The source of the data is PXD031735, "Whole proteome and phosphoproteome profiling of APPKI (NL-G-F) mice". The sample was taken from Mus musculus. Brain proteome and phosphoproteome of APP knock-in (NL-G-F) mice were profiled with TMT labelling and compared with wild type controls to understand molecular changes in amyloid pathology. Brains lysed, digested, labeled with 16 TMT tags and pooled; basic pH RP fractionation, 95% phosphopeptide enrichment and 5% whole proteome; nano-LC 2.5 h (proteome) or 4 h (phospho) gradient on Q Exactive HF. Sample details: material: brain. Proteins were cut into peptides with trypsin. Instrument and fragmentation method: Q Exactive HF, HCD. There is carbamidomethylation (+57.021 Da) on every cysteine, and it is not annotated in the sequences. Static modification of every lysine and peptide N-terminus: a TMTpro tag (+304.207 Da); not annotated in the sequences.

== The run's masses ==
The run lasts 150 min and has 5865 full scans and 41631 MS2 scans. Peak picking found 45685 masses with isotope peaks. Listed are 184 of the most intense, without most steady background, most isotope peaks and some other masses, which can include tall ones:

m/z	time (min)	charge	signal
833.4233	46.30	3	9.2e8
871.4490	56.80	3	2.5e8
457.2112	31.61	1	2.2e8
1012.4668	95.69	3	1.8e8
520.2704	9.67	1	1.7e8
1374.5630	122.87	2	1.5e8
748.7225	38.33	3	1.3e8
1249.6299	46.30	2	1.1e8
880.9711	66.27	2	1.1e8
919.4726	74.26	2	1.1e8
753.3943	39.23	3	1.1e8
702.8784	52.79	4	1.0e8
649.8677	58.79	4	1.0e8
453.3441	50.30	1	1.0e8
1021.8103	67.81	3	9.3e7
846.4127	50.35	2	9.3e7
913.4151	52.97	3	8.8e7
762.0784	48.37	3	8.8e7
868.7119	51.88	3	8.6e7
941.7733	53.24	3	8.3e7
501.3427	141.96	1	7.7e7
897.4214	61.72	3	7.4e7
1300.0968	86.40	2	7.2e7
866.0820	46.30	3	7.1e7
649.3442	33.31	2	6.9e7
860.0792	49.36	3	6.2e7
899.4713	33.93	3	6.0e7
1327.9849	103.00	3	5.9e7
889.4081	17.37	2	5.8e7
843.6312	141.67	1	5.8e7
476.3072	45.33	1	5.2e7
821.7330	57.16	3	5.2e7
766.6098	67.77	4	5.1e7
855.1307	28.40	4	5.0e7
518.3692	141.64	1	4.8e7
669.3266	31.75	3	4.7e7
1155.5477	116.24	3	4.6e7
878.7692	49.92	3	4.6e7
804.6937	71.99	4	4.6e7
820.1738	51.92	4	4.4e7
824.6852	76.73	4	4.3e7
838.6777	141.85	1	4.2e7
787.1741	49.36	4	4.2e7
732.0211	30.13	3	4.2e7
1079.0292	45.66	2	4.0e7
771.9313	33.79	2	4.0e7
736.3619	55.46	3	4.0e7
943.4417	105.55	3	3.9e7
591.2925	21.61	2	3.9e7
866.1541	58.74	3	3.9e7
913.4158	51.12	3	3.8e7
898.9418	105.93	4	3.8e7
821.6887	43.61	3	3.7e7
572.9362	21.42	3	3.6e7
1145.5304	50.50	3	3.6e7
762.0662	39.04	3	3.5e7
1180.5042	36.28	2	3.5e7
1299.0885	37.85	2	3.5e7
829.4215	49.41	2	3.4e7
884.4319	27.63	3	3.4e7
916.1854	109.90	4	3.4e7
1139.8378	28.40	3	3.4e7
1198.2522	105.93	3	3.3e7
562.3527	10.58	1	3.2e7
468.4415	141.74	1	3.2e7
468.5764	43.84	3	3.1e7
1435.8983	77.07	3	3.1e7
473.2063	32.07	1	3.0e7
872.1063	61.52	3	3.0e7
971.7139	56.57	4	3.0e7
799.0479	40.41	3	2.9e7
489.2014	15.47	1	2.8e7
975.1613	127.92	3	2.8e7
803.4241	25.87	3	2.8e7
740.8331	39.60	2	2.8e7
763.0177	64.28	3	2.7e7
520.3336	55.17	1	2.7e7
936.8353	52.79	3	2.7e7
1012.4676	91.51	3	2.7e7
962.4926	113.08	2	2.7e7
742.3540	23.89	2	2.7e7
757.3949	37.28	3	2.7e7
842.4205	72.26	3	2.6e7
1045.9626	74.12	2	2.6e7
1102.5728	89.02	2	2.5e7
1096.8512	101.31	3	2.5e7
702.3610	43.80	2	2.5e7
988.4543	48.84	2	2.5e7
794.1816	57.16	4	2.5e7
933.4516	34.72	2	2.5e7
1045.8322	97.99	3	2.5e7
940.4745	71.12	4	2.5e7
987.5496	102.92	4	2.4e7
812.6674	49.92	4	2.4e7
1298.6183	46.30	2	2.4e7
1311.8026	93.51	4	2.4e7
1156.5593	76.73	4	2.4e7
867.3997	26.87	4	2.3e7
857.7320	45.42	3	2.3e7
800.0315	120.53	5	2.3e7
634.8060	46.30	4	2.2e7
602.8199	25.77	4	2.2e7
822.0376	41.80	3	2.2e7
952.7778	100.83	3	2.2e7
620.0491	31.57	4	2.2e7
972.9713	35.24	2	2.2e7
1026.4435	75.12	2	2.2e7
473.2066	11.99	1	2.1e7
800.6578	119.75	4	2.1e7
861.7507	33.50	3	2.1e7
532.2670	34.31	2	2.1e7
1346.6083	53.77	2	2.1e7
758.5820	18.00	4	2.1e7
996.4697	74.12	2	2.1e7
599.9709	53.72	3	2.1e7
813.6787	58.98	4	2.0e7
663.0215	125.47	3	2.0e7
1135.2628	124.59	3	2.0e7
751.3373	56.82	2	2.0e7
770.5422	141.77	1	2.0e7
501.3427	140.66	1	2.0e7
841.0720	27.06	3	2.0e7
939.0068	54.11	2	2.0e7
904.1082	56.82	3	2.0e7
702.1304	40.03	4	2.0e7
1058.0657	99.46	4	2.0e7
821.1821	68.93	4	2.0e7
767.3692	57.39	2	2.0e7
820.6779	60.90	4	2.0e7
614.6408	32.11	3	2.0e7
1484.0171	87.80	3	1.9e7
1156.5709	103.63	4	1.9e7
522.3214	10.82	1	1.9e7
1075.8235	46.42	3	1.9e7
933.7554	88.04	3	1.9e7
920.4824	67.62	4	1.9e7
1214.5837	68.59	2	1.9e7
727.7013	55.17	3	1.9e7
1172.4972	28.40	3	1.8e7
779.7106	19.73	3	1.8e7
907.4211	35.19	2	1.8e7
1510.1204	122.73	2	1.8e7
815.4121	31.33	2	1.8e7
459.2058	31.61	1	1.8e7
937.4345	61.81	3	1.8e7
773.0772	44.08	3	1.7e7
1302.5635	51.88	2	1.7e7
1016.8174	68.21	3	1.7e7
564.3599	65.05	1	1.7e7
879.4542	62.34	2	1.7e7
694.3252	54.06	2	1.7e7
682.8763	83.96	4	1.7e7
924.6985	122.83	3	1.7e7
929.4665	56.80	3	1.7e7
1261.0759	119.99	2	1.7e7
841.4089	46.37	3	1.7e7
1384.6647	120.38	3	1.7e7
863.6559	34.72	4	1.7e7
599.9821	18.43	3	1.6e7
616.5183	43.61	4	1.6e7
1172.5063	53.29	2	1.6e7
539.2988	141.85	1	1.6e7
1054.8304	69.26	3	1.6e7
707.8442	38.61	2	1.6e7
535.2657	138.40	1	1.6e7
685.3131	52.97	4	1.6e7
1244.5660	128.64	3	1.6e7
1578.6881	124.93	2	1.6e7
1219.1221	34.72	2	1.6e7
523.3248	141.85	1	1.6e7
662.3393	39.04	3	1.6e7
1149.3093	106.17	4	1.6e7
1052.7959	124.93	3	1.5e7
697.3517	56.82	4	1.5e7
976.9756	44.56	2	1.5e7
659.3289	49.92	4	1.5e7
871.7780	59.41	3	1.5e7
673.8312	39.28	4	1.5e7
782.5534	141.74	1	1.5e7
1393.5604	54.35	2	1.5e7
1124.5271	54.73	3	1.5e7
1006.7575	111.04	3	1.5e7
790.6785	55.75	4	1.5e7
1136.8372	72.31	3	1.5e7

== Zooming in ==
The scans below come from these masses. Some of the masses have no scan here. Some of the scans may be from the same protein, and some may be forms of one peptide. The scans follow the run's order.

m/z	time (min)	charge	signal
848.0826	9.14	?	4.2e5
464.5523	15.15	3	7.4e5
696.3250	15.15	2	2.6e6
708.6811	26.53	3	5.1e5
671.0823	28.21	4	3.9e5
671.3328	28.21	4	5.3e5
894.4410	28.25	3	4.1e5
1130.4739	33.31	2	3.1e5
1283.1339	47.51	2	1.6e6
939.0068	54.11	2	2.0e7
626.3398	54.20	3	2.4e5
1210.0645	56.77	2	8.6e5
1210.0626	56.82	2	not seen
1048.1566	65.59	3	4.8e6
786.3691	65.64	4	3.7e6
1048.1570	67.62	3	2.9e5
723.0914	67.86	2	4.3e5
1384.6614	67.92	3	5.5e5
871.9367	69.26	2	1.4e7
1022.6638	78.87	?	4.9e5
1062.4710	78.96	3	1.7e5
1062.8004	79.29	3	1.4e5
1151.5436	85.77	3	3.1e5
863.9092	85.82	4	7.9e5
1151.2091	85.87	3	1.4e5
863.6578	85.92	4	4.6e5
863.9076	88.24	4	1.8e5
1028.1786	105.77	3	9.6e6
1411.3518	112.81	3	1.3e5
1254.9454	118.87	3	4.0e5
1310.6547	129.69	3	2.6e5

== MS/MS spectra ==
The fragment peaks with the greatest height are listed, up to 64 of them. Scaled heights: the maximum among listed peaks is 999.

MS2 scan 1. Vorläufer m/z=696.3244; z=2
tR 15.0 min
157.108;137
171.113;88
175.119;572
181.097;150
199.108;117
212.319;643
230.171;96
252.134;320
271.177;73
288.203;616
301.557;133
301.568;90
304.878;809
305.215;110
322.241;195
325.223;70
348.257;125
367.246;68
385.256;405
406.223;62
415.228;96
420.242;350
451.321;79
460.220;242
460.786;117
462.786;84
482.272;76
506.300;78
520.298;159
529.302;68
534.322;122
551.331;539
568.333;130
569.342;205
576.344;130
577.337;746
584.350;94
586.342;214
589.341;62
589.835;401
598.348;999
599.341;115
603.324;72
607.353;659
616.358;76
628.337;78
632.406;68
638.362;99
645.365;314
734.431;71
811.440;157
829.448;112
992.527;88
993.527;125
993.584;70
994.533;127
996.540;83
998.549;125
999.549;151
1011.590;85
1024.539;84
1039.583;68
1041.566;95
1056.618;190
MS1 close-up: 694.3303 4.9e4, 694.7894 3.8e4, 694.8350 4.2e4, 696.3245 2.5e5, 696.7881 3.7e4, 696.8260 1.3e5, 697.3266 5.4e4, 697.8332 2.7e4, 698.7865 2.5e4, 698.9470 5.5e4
What each peak is:
  288.20 y2
  175.12 y1
  551.33 y5-H3PO4
  385.26 y3
  420.24 b1
  645.37 b3-H3PO4
  157.11 y1-H2O
  576.34 b2
  305.22 cleaved tag
  271.18 y2-NH3
  367.25 y3-H2O
Peptide call: DRS[+79.9663]PS[+79.9663]PLR [99%]

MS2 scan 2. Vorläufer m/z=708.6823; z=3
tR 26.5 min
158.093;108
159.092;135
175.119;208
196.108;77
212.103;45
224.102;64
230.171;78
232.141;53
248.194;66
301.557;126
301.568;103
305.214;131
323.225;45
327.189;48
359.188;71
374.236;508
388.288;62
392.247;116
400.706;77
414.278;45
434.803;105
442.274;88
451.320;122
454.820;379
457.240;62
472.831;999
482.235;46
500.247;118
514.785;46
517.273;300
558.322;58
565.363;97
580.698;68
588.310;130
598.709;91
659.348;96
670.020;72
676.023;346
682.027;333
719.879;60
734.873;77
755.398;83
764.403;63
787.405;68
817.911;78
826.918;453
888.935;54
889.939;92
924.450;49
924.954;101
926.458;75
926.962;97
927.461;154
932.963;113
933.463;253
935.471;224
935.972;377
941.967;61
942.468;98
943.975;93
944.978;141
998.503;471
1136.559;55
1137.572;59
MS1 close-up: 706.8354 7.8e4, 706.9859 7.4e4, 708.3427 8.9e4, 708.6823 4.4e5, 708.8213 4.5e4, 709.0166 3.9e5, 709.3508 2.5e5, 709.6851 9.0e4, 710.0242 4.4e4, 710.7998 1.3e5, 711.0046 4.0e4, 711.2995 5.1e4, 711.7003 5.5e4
What each peak is:
  998.50 y10
  826.92 y15++
  676.02 precursor-H3PO4+++
  517.27 y5
  175.12 y1
  159.09 Imm-W
  305.21 cleaved tag
  588.31 y6
  500.25 y5-NH3
  158.09 y1-NH3
  659.35 y7
  755.40 b11-H3PO4++
  817.91 y15-H2O++
  734.87 y13++
  787.41 y8
  719.88 b10-H3PO4++
  1137.57 y11-NH3
  558.32 b3-H3PO4
  232.14 y2
  482.24 internal PNQAA
  514.79 b6-H3PO4++
Peptide call: S[+79.9663]PSWQRPNQAAPSTGR [75%] or SPS[+79.9663]WQRPNQAAPSTGR [20%]
Localization is not certain.

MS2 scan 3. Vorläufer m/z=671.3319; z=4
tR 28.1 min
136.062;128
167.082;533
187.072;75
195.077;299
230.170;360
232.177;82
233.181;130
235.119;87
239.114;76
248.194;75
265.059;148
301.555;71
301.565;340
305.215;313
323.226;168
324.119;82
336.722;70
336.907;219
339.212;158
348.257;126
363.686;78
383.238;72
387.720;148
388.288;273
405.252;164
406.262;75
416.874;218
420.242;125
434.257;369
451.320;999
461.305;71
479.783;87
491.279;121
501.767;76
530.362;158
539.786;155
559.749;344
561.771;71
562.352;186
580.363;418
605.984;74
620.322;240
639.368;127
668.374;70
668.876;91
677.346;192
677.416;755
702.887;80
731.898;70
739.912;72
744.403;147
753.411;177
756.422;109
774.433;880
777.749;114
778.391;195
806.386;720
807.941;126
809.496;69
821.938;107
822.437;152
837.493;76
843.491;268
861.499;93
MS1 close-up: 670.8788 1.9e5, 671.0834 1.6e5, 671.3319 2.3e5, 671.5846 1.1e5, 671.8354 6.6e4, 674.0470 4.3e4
What each peak is:
  451.32 y1
  677.42 y3
  806.39 b5
  580.36 y2
  434.26 b1
  305.22 cleaved tag
  843.49 y5-H3PO4
  620.32 b3
  778.39 a5
  677.35 b4
  562.35 y2-H2O
  753.41 b9-H3PO4++
  339.21 y3++
  822.44 b10-H3PO4++ isotope
  491.28 b2
  821.94 b10-H3PO4++
  668.88 b7++ isotope
  702.89 b8-H3PO4++
  406.26 a1
  668.37 b7++
Peptide call: EGEGEPKS[+79.9663]THPS[+79.9663]PEK with an M+1 precursor [80%] or EGEGEPKST[+79.9663]HPS[+79.9663]PEK with an M+1 precursor [15%]
Localization is not certain.

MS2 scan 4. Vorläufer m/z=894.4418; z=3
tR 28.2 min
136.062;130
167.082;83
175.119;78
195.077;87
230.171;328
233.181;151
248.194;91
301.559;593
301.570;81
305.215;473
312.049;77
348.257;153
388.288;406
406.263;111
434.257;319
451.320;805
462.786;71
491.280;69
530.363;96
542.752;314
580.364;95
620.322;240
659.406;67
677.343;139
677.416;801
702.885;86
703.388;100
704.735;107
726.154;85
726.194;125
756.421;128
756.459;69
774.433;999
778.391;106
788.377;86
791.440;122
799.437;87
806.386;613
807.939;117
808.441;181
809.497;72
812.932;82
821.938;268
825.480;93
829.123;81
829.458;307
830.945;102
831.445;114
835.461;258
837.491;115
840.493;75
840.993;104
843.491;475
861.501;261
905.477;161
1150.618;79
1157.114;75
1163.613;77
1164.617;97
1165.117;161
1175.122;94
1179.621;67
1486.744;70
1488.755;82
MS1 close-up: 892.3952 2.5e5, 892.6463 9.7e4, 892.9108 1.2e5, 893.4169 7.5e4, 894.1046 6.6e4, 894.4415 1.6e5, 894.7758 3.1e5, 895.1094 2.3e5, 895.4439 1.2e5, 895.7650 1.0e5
What each peak is:
  451.32 y1
  677.42 y3
  806.39 b5
  843.49 y5-H3PO4
  305.22 cleaved tag
  434.26 b1
  821.94 b10-H3PO4++
  620.32 b3
  677.34 b4
  406.26 a1
  778.39 a5
  703.39 b8-H3PO4++ isotope
  580.36 y2
  788.38 b5-H2O
  702.89 b8-H3PO4++
  491.28 b2
  659.41 y3-H2O
Peptide call: EGEGEPKS[+79.9663]THPS[+79.9663]PEK [85%] or EGEGEPKST[+79.9663]HPS[+79.9663]PEK [10%]
Localization is not certain.

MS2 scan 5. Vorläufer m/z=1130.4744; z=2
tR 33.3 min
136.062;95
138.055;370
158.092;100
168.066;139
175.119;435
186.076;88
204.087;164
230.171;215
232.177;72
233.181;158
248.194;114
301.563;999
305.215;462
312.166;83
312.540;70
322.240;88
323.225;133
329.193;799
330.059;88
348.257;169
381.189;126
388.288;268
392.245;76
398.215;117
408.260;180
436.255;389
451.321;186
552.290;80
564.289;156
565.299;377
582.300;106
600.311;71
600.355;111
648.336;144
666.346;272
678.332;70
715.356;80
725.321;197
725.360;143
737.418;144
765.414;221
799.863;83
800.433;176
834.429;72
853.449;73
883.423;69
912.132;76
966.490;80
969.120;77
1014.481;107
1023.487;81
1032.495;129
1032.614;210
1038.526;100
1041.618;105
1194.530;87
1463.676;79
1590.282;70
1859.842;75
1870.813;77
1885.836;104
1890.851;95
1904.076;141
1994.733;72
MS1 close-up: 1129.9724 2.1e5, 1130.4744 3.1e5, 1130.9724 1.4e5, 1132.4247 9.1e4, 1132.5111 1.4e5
What each peak is:
  329.19 y3
  305.22 cleaved tag
  175.12 y1
  436.26 b1
  565.30 b2
  666.35 b3
  765.41 b4
  408.26 a1
  737.42 a4
  648.34 b3-H2O
  398.22 y4-H3PO4
  582.30 y6-H3PO4
  158.09 y1-NH3
  312.17 y3-NH3
  966.49 b6
  834.43 b5-H2O
Peptide call: METVSNAS[+79.9663]SSSNPSS[+79.9663]PGR with an M+1 precursor [25%] or METVSNASS[+79.9663]SSNPSS[+79.9663]PGR with an M+1 precursor [15%] or METVSNASSS[+79.9663]SNPSS[+79.9663]PGR with an M+1 precursor [10%] or METVSNASSSS[+79.9663]NPSS[+79.9663]PGR with an M+1 precursor [10%]
Localization is not certain.

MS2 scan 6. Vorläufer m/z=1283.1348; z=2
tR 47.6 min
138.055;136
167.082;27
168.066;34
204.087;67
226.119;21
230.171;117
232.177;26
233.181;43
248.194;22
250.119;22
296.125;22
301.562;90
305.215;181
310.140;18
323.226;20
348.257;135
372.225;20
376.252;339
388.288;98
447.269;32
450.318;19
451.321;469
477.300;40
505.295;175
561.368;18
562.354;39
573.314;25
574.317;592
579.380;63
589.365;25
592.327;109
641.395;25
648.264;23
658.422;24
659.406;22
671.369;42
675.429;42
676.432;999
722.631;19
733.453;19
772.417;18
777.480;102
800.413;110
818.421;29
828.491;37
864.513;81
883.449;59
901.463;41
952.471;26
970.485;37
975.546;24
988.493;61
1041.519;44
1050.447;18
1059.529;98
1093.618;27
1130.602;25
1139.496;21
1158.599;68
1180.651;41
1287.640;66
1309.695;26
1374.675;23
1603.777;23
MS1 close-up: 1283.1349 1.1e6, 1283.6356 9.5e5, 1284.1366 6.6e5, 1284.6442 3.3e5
What each peak is:
  676.43 y3
  574.32 b3-H2O
  451.32 y1
  376.25 b1
  305.22 cleaved tag
  505.30 b2
  348.26 a1
  800.41 b5-H2O
  592.33 b3
  777.48 y4
  1059.53 b8-H3PO4
  864.51 y5
  1158.60 b9-H3PO4
  1287.64 b10-H3PO4
  579.38 y2
  988.49 b7-H3PO4
  671.37 b4-H2O
  1180.65 y8
  901.46 b6-H3PO4
  477.30 a2
  562.35 y2-NH3
  818.42 b5
  1093.62 y7
  1309.70 y9
  975.55 y6-NH3
  658.42 y3-H2O
  1603.78 b13-H3PO4
  1374.68 b11-H3PO4
  659.41 y3-NH3
  1139.50 b8-H2O
  226.12 internal PQ
  561.37 y2-H2O
Peptide call: AESPET[+79.9663]SAVESTQSTPQK [50%] or AES[+79.9663]PETSAVESTQSTPQK [35%] or AESPETS[+79.9663]AVESTQSTPQK [10%]
Localization is not certain.

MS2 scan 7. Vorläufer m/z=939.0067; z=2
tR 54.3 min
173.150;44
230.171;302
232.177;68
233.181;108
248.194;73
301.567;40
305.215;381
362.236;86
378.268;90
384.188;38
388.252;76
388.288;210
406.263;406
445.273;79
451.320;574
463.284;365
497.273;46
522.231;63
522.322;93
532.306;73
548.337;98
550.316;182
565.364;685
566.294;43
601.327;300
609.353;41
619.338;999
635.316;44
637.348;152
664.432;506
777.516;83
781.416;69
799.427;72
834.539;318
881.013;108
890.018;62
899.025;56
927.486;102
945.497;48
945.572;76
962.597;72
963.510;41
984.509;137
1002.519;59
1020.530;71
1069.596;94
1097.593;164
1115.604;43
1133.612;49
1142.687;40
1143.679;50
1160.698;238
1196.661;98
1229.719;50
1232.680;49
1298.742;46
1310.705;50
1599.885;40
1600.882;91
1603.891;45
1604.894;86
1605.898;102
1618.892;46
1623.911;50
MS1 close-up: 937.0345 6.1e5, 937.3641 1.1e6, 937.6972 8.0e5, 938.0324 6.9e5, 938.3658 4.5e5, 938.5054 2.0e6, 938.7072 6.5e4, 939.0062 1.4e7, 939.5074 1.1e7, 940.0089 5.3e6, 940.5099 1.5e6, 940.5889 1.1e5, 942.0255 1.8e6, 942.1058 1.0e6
What each peak is:
  619.34 b4-H3PO4
  565.36 y2
  451.32 y1
  664.43 y3
  406.26 b1
  305.22 cleaved tag
  463.28 b2
  834.54 y5
  1160.70 y8
  550.32 b3
  548.34 y2-NH3
  522.32 a3
  378.27 a1
  777.52 y4
  445.27 b2-H2O
  945.57 y6-NH3
  532.31 b3-H2O
  962.60 y6
  890.02 precursor-H3PO4++
  1002.52 b8-H3PO4
  1229.72 y9-H3PO4
  1143.68 y8-NH3
  945.50 b7-H3PO4
  497.27 internal PTQGI
  1115.60 b9-H3PO4
  1142.69 y8-H2O
  384.19 internal PTQG
Peptide call: TGSS[+79.9663]PTQGIVNK [90%] or TGSSPT[+79.9663]QGIVNK [5%]
Localization is not certain.

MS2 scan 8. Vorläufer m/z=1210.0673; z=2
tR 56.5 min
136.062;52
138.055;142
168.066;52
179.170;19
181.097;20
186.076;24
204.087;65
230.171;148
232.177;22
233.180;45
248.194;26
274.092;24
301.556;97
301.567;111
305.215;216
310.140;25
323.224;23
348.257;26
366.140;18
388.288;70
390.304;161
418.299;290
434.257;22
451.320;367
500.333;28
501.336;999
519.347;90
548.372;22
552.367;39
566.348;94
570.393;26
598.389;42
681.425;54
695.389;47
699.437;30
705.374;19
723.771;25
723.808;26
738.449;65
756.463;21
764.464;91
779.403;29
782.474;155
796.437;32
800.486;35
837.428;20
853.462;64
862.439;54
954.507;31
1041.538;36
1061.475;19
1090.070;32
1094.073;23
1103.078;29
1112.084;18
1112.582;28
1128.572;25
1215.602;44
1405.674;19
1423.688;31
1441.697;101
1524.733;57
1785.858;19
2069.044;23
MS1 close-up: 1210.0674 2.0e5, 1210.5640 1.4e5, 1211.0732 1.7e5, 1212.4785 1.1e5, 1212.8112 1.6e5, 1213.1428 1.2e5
What each peak is:
  501.34 b2-H3PO4
  451.32 y1
  418.30 b1
  305.22 cleaved tag
  390.30 a1
  1441.70 y11
  566.35 y2
  853.46 y5
  1524.73 y12-H3PO4
  695.39 y3
  1215.60 y9
  598.39 b3-H3PO4
  1041.54 y7
  796.44 y4
  1423.69 y11-H2O
  954.51 y6
  699.44 b4-H3PO4
  779.40 b4-H2O
  1128.57 y8
Peptide call: LT[+79.9663]PTT[+79.9663]PESSSTGTEDK [90%] or LTPT[+79.9663]T[+79.9663]PESSSTGTEDK [10%]
Localization is not certain.

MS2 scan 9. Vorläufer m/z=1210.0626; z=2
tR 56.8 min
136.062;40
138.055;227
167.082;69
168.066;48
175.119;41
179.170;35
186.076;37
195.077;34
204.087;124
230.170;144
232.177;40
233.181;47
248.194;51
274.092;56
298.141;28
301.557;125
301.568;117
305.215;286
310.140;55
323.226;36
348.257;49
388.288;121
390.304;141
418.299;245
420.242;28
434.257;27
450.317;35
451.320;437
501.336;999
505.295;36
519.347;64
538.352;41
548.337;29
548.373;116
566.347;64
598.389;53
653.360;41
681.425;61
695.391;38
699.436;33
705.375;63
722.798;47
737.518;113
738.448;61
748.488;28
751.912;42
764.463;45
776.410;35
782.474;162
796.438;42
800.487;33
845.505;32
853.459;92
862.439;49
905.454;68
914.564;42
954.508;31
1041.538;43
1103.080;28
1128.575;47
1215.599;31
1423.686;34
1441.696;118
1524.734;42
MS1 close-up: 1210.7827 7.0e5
Same precursor as scan 8 and at about the same time. Shared peaks include scan 8's y3, y4, y5, y6, y7, y8, y9 and y11.
What each peak is:
  501.34 b2-H3PO4
  451.32 y1
  305.22 cleaved tag
  418.30 b1
  390.30 a1
  1441.70 y11
  853.46 y5
  566.35 y2
  598.39 b3-H3PO4
  1128.58 y8
  1041.54 y7
  1524.73 y12-H3PO4
  796.44 y4
  695.39 y3
  1423.69 y11-H2O
  699.44 b4-H3PO4
  954.51 y6
  1215.60 y9
  548.34 y2-H2O
Peptide call: LT[+79.9663]PTT[+79.9663]PESSSTGTEDK [70%] or LTPT[+79.9663]T[+79.9663]PESSSTGTEDK [25%]
Localization is not certain.

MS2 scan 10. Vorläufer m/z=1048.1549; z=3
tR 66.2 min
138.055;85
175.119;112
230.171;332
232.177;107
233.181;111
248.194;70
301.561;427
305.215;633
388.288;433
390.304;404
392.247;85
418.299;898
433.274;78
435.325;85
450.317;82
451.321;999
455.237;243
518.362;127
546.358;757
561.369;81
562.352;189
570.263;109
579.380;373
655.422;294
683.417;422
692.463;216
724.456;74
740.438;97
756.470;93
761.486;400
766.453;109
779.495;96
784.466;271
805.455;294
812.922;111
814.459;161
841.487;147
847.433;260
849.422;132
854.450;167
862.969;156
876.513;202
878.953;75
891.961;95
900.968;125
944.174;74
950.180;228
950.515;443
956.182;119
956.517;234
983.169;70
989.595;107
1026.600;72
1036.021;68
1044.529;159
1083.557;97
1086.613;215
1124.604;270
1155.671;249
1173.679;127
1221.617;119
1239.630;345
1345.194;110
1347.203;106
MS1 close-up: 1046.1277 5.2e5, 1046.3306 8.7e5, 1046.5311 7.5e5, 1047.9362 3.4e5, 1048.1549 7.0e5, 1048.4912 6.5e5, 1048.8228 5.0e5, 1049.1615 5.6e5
What each peak is:
  451.32 y1
  418.30 b1
  546.36 b2
  305.22 cleaved tag
  683.42 b3
  390.30 a1
  761.49 y4-H3PO4
  579.38 y2
  1239.63 b9
  655.42 a3
  784.47 b4
  1124.60 b8
  847.43 b14-H3PO4++
  692.46 y3
  876.51 y5-H3PO4
  562.35 y2-NH3
  841.49 b5
  518.36 a2
  1221.62 b9-H2O
  812.92 b13++
  766.45 b4-H2O
  989.60 y6-H3PO4
  756.47 a4
  561.37 y2-H2O
Peptide call: LQHTGPADDGATRS[+79.9663]PS[+79.9663]IDS[+79.9663]IQK [90%] or LQHTGPADDGAT[+79.9663]RS[+79.9663]PSIDS[+79.9663]IQK [5%]
Localization is not certain.

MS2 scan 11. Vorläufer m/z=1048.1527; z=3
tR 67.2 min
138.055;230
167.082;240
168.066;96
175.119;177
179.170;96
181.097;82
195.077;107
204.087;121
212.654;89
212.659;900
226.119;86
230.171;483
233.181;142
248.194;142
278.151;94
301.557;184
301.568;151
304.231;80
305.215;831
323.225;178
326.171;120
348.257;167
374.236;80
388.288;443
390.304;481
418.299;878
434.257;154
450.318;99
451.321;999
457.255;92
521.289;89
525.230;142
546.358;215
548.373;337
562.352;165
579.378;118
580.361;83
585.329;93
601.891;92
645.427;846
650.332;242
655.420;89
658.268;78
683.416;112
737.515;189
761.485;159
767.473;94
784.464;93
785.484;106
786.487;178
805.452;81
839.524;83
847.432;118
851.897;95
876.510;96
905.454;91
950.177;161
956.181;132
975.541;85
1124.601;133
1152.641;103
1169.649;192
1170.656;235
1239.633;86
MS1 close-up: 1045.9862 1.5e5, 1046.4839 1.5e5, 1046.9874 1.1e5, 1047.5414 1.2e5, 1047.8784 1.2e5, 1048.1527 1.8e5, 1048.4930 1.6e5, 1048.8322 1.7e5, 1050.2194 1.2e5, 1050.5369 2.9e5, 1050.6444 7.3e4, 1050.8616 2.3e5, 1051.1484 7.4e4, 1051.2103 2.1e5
The same precursor as scan 10. Recurring here: that scan's b1, b2, b3, b4, b8, b9, y1 and y2.
What each peak is:
  451.32 y1
  418.30 b1
  305.22 cleaved tag
  390.30 a1
  546.36 b2
  562.35 y2-NH3
  761.49 y4-H3PO4
  1124.60 b8
  847.43 b14-H3PO4++
  579.38 y2
  683.42 b3
  876.51 y5-H3PO4
  784.46 b4
  655.42 a3
  226.12 internal GPA
  1239.63 b9
Peptide call: LQHTGPADDGATRS[+79.9663]PS[+79.9663]IDS[+79.9663]IQK [65%] or LQHTGPADDGAT[+79.9663]RSPS[+79.9663]IDS[+79.9663]IQK [15%] or LQHTGPADDGAT[+79.9663]RS[+79.9663]PSIDS[+79.9663]IQK [5%]
Localization is not certain.

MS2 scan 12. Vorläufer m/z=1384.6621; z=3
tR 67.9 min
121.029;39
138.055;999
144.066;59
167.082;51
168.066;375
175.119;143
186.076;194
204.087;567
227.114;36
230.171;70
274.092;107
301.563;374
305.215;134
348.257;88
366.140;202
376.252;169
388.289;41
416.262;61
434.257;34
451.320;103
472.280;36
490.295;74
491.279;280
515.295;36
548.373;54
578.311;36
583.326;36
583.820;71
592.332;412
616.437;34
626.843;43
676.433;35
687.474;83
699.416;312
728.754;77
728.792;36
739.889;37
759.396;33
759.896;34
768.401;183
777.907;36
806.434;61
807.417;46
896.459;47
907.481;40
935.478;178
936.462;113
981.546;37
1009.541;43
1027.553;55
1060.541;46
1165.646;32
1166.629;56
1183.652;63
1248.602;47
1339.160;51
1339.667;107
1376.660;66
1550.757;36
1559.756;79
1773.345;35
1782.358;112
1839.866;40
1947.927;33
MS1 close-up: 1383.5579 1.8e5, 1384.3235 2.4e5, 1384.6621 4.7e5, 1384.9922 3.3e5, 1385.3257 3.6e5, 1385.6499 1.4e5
What each peak is:
  592.33 y12++
  699.42 y7
  768.40 y16-H3PO4++
  935.48 b6
  376.25 b1
  175.12 y1
  305.22 cleaved tag
  1339.67 y29-H3PO4++ isotope
  348.26 a1
  490.30 b2
  583.82 y12-NH3++
  1183.65 y12
  806.43 b5
  416.26 y4
  1166.63 y12-NH3
  1339.16 y29-H3PO4++
  1060.54 y22-H3PO4++
  626.84 y13-H3PO4++
  907.48 a6
  739.89 y15-H3PO4++
  515.30 y10++
  472.28 b2-H2O
  583.33 y12-H2O++
  1165.65 y12-H2O
Peptide call: ANSTQEPSQQPASSGASPLSASEGPES[+79.9663]PGSSRPSVAGLR with an M+2 precursor [85%]

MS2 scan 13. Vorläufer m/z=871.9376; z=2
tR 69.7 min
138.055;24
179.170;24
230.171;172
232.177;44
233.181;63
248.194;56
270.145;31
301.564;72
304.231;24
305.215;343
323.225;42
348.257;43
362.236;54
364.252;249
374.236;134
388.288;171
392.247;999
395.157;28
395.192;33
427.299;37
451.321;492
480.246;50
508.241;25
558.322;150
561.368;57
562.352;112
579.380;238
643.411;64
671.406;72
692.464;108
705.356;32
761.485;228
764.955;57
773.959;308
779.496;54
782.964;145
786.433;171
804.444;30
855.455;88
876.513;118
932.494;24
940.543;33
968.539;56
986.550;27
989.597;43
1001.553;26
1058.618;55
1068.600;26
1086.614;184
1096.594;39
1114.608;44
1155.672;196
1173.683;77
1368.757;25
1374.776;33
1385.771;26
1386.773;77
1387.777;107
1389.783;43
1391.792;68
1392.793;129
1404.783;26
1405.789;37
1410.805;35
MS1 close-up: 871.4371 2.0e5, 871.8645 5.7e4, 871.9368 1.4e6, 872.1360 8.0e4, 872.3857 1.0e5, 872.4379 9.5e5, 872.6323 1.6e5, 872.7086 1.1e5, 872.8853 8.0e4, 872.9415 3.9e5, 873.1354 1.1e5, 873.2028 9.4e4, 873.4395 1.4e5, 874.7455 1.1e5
Against scan 10, this peptide measures about 1399.58 Da lighter. The peaks in common include scan 10's y1, y2 and y3.
What each peak is:
  451.32 y1
  305.22 cleaved tag
  579.38 y2
  761.49 y4-H3PO4
  786.43 b5-H3PO4
  558.32 b3-H3PO4
  876.51 y5-H3PO4
  562.35 y2-NH3
  692.46 y3
  1173.68 y8-H3PO4
  671.41 b4-H3PO4
  561.37 y2-H2O
  989.60 y6-H3PO4
Peptide call: S[+79.9663]PSIDS[+79.9663]IQK [60%] or SPS[+79.9663]IDS[+79.9663]IQK [35%]
Localization is not certain.

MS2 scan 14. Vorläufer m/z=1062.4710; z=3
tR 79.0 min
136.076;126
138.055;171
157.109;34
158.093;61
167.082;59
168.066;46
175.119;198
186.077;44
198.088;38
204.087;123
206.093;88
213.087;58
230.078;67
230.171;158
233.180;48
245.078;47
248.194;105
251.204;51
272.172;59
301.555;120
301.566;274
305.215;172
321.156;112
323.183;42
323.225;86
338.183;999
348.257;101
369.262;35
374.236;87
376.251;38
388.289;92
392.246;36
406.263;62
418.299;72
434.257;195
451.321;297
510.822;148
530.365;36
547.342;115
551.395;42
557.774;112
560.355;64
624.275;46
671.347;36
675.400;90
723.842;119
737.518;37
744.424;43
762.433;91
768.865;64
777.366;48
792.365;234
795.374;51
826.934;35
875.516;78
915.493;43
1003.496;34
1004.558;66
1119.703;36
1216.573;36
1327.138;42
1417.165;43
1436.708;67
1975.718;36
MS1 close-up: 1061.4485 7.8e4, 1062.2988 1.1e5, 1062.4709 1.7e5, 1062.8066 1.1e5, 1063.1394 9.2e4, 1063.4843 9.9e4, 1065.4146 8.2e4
What each peak is:
  338.18 y2
  792.37 y7
  175.12 y1
  434.26 b1
  305.22 cleaved tag
  136.08 Imm-Y
  547.34 b2
  557.77 y10-H3PO4++
  321.16 y2-NH3
  762.43 b4
  675.40 b3
  875.52 b5
  1436.71 b10
  1004.56 b6
  406.26 a1
  158.09 y1-NH3
  245.08 internal ED
  624.28 y5
  744.42 b4-H2O
  157.11 y1-H2O
Peptide call: EIQSLETSEDQLS[+79.9663]EPRS[+79.9663]PANGDYR [90%] or EIQSLETS[+79.9663]EDQLSEPRS[+79.9663]PANGDYR [5%]
Localization is not certain.

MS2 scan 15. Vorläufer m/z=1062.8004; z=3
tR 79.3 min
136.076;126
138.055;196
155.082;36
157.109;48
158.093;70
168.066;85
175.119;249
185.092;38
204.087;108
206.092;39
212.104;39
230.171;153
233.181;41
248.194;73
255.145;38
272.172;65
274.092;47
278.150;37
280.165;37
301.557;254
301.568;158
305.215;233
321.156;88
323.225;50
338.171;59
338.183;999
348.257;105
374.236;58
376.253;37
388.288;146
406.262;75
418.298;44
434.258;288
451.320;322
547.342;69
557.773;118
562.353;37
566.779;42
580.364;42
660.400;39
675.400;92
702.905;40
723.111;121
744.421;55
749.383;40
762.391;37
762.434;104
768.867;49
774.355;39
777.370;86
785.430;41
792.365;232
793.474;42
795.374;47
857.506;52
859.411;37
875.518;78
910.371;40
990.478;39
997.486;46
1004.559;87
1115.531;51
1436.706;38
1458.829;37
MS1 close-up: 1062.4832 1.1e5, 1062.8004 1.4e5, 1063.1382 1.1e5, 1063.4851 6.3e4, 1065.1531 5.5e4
What each peak is:
  338.18 y2
  434.26 b1
  175.12 y1
  305.22 cleaved tag
  792.37 y7
  136.08 Imm-Y
  557.77 y10-H3PO4++
  762.43 b4
  675.40 b3
  321.16 y2-NH3
  1004.56 b6
  875.52 b5
  406.26 a1
  158.09 y1-NH3
  547.34 b2
  744.42 b4-H2O
  857.51 b5-H2O
  157.11 y1-H2O
  774.36 y7-H2O
  1436.71 b10
Peptide call: EIQSLETSEDQLS[+79.9663]EPRS[+79.9663]PANGDYR with an M+1 precursor [40%] or EIQSLET[+79.9663]S[+79.9663]EDQLSEPRSPANGDYR with an M+1 precursor [15%] or EIQSLET[+79.9663]S[+79.9663]EDQ[+0.9840]LSEPRSPANGDYR [10%] or EIQSLETS[+79.9663]EDQLSEPRS[+79.9663]PANGDYR with an M+1 precursor [5%]

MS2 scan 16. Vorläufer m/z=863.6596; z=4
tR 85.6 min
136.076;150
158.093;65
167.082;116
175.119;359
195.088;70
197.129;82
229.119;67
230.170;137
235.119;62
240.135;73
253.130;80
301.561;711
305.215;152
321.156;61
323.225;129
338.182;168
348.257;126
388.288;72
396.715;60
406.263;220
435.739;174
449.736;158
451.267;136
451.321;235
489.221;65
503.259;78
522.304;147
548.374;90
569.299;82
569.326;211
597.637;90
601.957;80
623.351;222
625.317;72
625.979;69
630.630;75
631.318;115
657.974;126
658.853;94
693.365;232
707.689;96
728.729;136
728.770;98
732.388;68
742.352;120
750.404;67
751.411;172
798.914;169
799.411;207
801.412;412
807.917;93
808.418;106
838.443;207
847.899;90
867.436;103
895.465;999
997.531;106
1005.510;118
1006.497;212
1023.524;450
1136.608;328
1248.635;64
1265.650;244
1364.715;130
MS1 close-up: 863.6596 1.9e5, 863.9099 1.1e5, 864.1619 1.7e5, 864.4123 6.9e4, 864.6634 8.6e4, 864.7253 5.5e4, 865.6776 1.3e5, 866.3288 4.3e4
What each peak is:
  895.47 y8
  1023.52 y9
  801.41 b4-H3PO4
  175.12 y1
  1136.61 y10
  1265.65 y11
  623.35 y5
  406.26 b1
  1006.50 y9-NH3
  569.33 b2
  838.44 y7
  751.41 y6
  338.18 y2
  305.22 cleaved tag
  136.08 Imm-Y
  522.30 y4
  451.27 y3
  1364.72 y12
  742.35 b9-H3PO4++
  1005.51 y9-H2O
  997.53 b6-H3PO4
  658.85 b8-H3PO4++
  847.90 b11-H3PO4++
  197.13 internal PV
  503.26 y9-H2O++
  195.09 internal HG
  732.39 b3
  229.12 internal VE
  158.09 y1-NH3
  321.16 y2-NH3
Peptide call: TYYS[+79.9663]PVYRS[+79.9663]PNHGTVELQGSQTALYR [95%]

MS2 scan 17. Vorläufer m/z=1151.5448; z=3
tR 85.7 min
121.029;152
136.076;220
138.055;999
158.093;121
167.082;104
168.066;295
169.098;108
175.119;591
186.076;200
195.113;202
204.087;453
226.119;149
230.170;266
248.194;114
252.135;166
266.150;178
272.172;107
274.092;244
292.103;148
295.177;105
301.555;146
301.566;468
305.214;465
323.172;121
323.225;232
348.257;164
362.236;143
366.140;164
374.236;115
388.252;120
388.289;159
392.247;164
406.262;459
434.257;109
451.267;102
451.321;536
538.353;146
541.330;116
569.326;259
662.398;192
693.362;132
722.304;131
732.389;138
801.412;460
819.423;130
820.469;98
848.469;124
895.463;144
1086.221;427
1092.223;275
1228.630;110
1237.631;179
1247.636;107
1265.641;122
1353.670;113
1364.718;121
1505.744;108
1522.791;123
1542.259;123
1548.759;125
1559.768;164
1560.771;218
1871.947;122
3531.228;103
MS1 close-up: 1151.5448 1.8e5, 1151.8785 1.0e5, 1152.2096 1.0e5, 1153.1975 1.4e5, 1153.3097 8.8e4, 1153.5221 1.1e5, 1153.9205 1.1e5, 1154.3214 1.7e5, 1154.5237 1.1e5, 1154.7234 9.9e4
What each peak is:
  175.12 y1
  305.21 cleaved tag
  801.41 b4-H2O
  406.26 b1
  569.33 b2
  136.08 Imm-Y
  895.46 y8
  732.39 b3
  819.42 b4
  1522.79 y14
  1265.64 y11
  158.09 y1-NH3
  1364.72 y12
  541.33 a2
  1247.64 y11-H2O
  451.27 y3
Peptide call: TYYSPVY[+79.9663]RS[+79.9663]PNHGTVELQGSQTALYR with an M+1 precursor [60%] or TYYS[+79.9663]PVYRS[+79.9663]PNHGTVELQGSQTALYR with an M+1 precursor [20%] or TYYS[+79.9663]PVY[+79.9663]RSPNHGTVELQGSQTALYR with an M+1 precursor [5%]
Localization is not certain.

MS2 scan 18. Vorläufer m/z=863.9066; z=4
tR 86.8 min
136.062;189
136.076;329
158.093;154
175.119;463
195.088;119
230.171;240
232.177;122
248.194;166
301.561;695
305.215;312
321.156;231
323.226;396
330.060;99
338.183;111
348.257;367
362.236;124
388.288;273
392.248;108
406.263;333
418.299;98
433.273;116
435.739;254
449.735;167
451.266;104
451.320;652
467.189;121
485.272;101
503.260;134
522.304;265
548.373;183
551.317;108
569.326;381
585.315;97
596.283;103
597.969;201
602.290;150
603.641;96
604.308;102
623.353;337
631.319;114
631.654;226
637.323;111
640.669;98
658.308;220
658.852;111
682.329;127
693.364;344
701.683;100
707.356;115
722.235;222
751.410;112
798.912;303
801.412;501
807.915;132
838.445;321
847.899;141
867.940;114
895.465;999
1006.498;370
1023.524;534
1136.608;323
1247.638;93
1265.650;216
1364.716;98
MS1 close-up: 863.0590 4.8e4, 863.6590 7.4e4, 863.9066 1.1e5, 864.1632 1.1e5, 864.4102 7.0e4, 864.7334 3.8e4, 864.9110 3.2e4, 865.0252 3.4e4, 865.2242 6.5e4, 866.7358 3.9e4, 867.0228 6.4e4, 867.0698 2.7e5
What each peak is:
  895.47 y8
  1023.52 y9
  801.41 b4-H3PO4
  175.12 y1
  569.33 b2
  1006.50 y9-NH3
  623.35 y5
  406.26 b1
  136.08 Imm-Y
  1136.61 y10
  838.45 y7
  305.22 cleaved tag
  522.30 y4
  321.16 y2-NH3
  1265.65 y11
  158.09 y1-NH3
  847.90 b11-H3PO4++
  503.26 y9-H2O++
  195.09 internal HG
  751.41 y6
  338.18 y2
  658.85 b8-H3PO4++
  551.32 b2-H2O
  451.27 y3
  1364.72 y12
  1247.64 y11-H2O
Peptide call: TYYS[+79.9663]PVYRS[+79.9663]PNHGTVELQGSQTALYR with an M+1 precursor [85%] or TYYS[+79.9663]PVYRSPNHGT[+79.9663]VELQGSQTALYR with an M+1 precursor [10%]
Localization is not certain.

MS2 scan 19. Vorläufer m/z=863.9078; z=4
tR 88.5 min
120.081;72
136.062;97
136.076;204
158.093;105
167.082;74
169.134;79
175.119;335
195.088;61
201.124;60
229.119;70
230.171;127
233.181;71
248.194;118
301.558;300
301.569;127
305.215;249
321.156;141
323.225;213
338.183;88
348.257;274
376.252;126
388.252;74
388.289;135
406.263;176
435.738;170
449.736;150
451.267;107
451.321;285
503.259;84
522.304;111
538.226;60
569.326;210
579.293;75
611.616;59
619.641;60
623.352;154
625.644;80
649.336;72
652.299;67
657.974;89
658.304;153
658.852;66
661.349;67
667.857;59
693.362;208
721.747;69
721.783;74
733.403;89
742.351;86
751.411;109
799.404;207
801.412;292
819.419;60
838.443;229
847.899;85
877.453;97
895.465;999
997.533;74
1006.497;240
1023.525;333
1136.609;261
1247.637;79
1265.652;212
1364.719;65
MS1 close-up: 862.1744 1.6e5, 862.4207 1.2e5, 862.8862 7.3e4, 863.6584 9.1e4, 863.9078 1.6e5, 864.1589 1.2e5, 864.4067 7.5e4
What each peak is:
  895.47 y8
  175.12 y1
  1023.53 y9
  801.41 b4-H3PO4
  1136.61 y10
  305.22 cleaved tag
  1006.50 y9-NH3
  838.44 y7
  1265.65 y11
  569.33 b2
  136.08 Imm-Y
  406.26 b1
  623.35 y5
  321.16 y2-NH3
  522.30 y4
  751.41 y6
  451.27 y3
  158.09 y1-NH3
  877.45 y8-H2O
  733.40 y6-H2O
  338.18 y2
  742.35 b9-H3PO4++
  847.90 b11-H3PO4++
  503.26 y9-H2O++
  1247.64 y11-H2O
  997.53 b6-H3PO4
  229.12 internal VE
  658.85 b8-H3PO4++
  1364.72 y12
  195.09 internal HG
  201.12 internal TV
Peptide call: TYYS[+79.9663]PVYRS[+79.9663]PNHGTVELQGSQTALYR with an M+1 precursor [95%]

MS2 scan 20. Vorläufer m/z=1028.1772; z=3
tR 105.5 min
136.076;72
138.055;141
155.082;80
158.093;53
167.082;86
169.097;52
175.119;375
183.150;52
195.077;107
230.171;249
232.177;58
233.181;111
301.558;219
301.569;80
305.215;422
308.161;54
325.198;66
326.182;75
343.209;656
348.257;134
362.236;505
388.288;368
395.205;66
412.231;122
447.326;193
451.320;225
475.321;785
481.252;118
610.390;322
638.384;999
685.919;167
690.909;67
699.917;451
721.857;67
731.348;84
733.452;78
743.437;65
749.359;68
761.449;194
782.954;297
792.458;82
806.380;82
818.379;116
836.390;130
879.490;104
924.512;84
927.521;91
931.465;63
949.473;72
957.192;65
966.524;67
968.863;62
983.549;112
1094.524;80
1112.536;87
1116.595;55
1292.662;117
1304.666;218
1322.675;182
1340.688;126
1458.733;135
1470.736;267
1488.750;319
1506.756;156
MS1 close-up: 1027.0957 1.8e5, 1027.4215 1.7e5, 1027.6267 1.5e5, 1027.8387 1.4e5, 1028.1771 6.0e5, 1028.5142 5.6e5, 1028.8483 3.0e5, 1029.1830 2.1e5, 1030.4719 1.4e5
What each peak is:
  638.38 b3
  475.32 b2
  343.21 y3
  362.24 b1
  699.92 b8++
  305.22 cleaved tag
  175.12 y1
  610.39 a3
  782.95 b10-H3PO4++
  761.45 internal PGSSK
  447.33 a2
  1322.68 y12-H3PO4
  836.39 y8-H3PO4
  412.23 y4-H3PO4
  879.49 b6
  1112.54 y10-H3PO4
  792.46 b5
  155.08 internal PG
  326.18 y3-NH3
  136.08 Imm-Y
  949.47 y9-H3PO4
  749.36 y7-H3PO4
  690.91 b8-H2O++
  966.52 b7
  325.20 y3-H2O
  158.09 y1-NH3
  169.10 internal PA
Peptide call: GLYPGSSKPS[+79.9663]PIYISSYSS[+79.9663]PAR [85%] or GLYPGSS[+79.9663]KPSPIYISSYSS[+79.9663]PAR [5%]
Localization is not certain.

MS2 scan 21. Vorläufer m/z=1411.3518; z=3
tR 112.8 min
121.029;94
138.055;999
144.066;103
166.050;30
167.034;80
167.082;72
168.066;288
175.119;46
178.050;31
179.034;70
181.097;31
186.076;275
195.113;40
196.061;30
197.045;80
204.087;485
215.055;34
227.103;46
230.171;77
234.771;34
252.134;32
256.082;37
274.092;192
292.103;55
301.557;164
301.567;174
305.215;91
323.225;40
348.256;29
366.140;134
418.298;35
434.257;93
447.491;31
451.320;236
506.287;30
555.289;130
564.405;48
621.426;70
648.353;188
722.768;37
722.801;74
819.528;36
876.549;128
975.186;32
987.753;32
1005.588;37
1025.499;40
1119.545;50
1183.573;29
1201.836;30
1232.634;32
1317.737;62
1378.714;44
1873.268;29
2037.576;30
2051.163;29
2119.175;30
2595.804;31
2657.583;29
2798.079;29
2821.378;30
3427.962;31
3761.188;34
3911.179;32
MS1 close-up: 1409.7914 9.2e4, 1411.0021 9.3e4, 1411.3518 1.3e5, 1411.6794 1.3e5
What each peak is:
  451.32 y1
  648.35 b3
  876.55 y6
  434.26 b1
  305.22 cleaved tag
  621.43 y3
  1317.74 y10
  1119.55 b8
  564.41 y2
  1005.59 y7
  819.53 y5
  1232.63 b9
Peptide call: EVDPSTGELQS[+79.9663]LQM[+15.9949]PESEGPSSLDPSQEGPTGLK with an M+1 precursor [30%] or EVDPSTGELQSLQM[+15.9949]PESEGPSS[+79.9663]LDPSQEGPTGLK with an M+1 precursor [20%] or EVDPSTGELQSLQM[+15.9949]PESEGPS[+79.9663]SLDPSQEGPTGLK with an M+1 precursor [20%] or EVDPSTGELQSLQM[+15.9949]PES[+79.9663]EGPSSLDPSQEGPTGLK with an M+1 precursor [20%]
Localization is not certain.

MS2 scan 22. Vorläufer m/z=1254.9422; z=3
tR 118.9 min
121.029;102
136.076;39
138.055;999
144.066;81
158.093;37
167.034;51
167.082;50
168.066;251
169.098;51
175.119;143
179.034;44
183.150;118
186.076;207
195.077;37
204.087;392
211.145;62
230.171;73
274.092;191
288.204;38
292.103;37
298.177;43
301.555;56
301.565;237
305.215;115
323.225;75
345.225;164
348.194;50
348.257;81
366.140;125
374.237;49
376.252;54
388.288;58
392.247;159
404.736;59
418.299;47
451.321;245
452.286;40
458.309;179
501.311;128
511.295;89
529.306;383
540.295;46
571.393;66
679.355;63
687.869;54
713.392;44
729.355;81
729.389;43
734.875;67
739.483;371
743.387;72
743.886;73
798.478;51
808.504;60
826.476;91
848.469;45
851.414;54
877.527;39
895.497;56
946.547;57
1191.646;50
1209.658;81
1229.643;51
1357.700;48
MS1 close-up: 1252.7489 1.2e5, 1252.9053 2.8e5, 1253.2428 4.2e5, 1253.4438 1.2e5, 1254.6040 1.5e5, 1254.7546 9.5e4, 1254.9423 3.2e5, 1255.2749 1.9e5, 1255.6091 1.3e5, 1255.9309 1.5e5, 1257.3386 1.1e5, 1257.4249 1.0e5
What each peak is:
  529.31 b2
  739.48 y7
  458.31 y4
  345.23 y3
  392.25 b1
  175.12 y1
  501.31 a2
  305.22 cleaved tag
  826.48 b5
  511.30 b2-H2O
  743.89 b11++ isotope
  743.39 b11++
  734.88 b11-NH3++
  571.39 y5
  679.36 b10++
  808.50 y8-H3PO4
  404.74 b5-H2O++
  895.50 b6-H2O
  851.41 b13-H3PO4++
  798.48 a5
  1229.64 b9
  348.19 b4-H2O++
  1357.70 b10
  713.39 b4
  298.18 internal PSL
  452.29 internal PIIQ
  288.20 y2
  158.09 y1-NH3
Peptide call: SHPSLSTTNQQM[+15.9949]S[+79.9663]PIIQSVGSTSSS[+79.9663]PALLGIR with an M+1 precursor [70%]

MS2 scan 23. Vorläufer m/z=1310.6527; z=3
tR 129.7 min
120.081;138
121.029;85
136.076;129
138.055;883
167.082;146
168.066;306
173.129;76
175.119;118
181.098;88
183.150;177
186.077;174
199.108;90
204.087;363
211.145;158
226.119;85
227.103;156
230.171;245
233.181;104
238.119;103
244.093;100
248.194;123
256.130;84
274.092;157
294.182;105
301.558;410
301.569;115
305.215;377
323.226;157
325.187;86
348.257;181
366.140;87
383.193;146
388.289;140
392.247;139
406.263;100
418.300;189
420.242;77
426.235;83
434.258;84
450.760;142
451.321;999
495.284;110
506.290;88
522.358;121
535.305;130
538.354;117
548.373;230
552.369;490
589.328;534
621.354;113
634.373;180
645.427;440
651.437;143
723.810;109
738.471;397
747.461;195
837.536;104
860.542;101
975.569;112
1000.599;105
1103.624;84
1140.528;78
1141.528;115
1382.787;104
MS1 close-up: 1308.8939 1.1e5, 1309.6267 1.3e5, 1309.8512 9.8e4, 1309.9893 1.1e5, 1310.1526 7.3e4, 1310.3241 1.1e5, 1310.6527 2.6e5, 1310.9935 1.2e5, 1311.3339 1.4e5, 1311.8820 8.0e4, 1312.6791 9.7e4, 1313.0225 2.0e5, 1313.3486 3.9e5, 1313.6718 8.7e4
What each peak is:
  451.32 y1
  589.33 b3-H3PO4
  552.37 y2
  738.47 y4
  305.22 cleaved tag
  383.19 internal PLGD
  651.44 y3
  392.25 b1
  136.08 Imm-Y
  1141.53 b8-H3PO4 isotope
  1000.60 y6
  837.54 y5
  1382.79 y10
  238.12 internal PSA-H2O
  506.29 b2
  256.13 internal PSA
  426.24 internal SLQP
  1140.53 b8-H3PO4
Peptide call: SNT[+79.9663]PT[+79.9663]SSVPSAAVTPLN[+0.9840]ESLQPLGDYVSVTK with an M+1 precursor [25%] or SNT[+79.9663]PTSS[+79.9663]VPSAAVTPLNESLQPLGDYVSVTK with an M+2 precursor [15%] or SNT[+79.9663]PTS[+79.9663]SVPSAAVTPLNESLQPLGDYVSVTK with an M+2 precursor [10%] or SNT[+79.9663]PTSSVPSAAVT[+79.9663]PLNESLQPLGDYVSVTK with an M+2 precursor [10%]

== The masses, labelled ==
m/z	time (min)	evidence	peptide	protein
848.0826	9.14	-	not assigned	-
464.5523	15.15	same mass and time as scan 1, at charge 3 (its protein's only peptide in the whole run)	DRS[+79.9663]PS[+79.9663]PLR	Carhsp1 (rests on one peptide)
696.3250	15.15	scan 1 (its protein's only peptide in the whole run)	DRS[+79.9663]PS[+79.9663]PLR	Carhsp1 (rests on one peptide)
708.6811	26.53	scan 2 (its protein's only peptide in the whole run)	S[+79.9663]PSWQRPNQAAPSTGR (site uncertain)	Pdlim5 (rests on one peptide)
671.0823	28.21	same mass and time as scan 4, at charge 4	EGEGEPKS[+79.9663]THPS[+79.9663]PEK (site uncertain)	Mapk8ip3
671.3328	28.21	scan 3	EGEGEPKS[+79.9663]THPS[+79.9663]PEK with an M+1 precursor (site uncertain)	Mapk8ip3
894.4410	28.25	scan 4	EGEGEPKS[+79.9663]THPS[+79.9663]PEK (site uncertain)	Mapk8ip3
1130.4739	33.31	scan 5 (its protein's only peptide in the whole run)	METVSNAS[+79.9663]SSSNPSS[+79.9663]PGR with an M+1 precursor (only a guess)	Pds5b, if the peptide is right (rests on one peptide)
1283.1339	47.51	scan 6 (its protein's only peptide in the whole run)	AESPET[+79.9663]SAVESTQSTPQK (site uncertain)	Pds5b (rests on one peptide)
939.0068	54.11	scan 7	TGSS[+79.9663]PTQGIVNK (site uncertain)	Mapk8ip3
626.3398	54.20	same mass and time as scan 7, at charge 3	TGSS[+79.9663]PTQGIVNK (site uncertain)	Mapk8ip3
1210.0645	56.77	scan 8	LT[+79.9663]PTT[+79.9663]PESSSTGTEDK (site uncertain)	Sqstm1
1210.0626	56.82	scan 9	LT[+79.9663]PTT[+79.9663]PESSSTGTEDK (site uncertain)	Sqstm1
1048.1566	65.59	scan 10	LQHTGPADDGATRS[+79.9663]PS[+79.9663]IDS[+79.9663]IQK (site uncertain)	Pkp4
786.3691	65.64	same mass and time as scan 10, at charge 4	LQHTGPADDGATRS[+79.9663]PS[+79.9663]IDS[+79.9663]IQK (site uncertain)	Pkp4
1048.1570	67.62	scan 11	LQHTGPADDGATRS[+79.9663]PS[+79.9663]IDS[+79.9663]IQK (site uncertain)	Pkp4
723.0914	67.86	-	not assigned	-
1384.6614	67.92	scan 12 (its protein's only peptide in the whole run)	ANSTQEPSQQPASSGASPLSASEGPES[+79.9663]PGSSRPSVAGLR with an M+2 precursor	Pdlim5 (rests on one peptide)
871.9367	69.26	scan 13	S[+79.9663]PSIDS[+79.9663]IQK (site uncertain)	Pkp4 (or a close relative)
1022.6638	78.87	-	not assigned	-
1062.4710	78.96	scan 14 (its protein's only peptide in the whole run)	EIQSLETSEDQLS[+79.9663]EPRS[+79.9663]PANGDYR (site uncertain)	Tmem108 (rests on one peptide)
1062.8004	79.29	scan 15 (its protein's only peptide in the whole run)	EIQSLETSEDQLS[+79.9663]EPRS[+79.9663]PANGDYR with an M+1 precursor (only a guess)	Tmem108, if the peptide is right (rests on one peptide)
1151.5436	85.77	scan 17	TYYSPVY[+79.9663]RS[+79.9663]PNHGTVELQGSQTALYR with an M+1 precursor (site uncertain)	Pkp4
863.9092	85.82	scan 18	TYYS[+79.9663]PVYRS[+79.9663]PNHGTVELQGSQTALYR with an M+1 precursor (site uncertain)	Pkp4
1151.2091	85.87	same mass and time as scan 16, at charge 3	TYYS[+79.9663]PVYRS[+79.9663]PNHGTVELQGSQTALYR	Pkp4
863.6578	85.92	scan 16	TYYS[+79.9663]PVYRS[+79.9663]PNHGTVELQGSQTALYR	Pkp4
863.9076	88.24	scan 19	TYYS[+79.9663]PVYRS[+79.9663]PNHGTVELQGSQTALYR with an M+1 precursor	Pkp4
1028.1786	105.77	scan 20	GLYPGSSKPS[+79.9663]PIYISSYSS[+79.9663]PAR (site uncertain)	Pkp4
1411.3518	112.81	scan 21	EVDPSTGELQS[+79.9663]LQM[+15.9949]PESEGPSSLDPSQEGPTGLK with an M+1 precursor (site uncertain)	Sqstm1
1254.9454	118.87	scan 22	SHPSLSTTNQQM[+15.9949]S[+79.9663]PIIQSVGSTSSS[+79.9663]PALLGIR with an M+1 precursor (uncertain)	Pkp4, if the peptide is right
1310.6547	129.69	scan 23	SNT[+79.9663]PT[+79.9663]SSVPSAAVTPLN[+0.9840]ESLQPLGDYVSVTK with an M+1 precursor (only a guess)	Mapk8ip3, if the peptide is right

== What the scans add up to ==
- Scans 2 and 12: 2 peptides of PDZ and LIM domain protein 5 (Pdlim5, Q8CI51). These scans cover residues 306-344 and 359-374 of its 591 residues.
- Scans 3, 4 and 7: 2 peptides of C-Jun-amino-terminal kinase-interacting protein 3 (Mapk8ip3, Q9ESN9). These scans cover residues 363-374 and 744-758 of its 1337 residues. Scan 23 may belong here too.
- Scans 8, 9 and 21: 2 peptides of Sequestosome-1 (Sqstm1, Q64337). These scans cover residues 268-283 and 347-380 of its 442 residues.
- Scans 10, 11, 13, 16, 17, 18, 19 and 20: 4 peptides of Plakophilin-4 (Pkp4, Q68FH0). These scans cover residues 418-443, 496-517 and 1081-1102 of its 1190 residues. 1 of the peptides could also come from a close relative. Scan 22 may belong here too.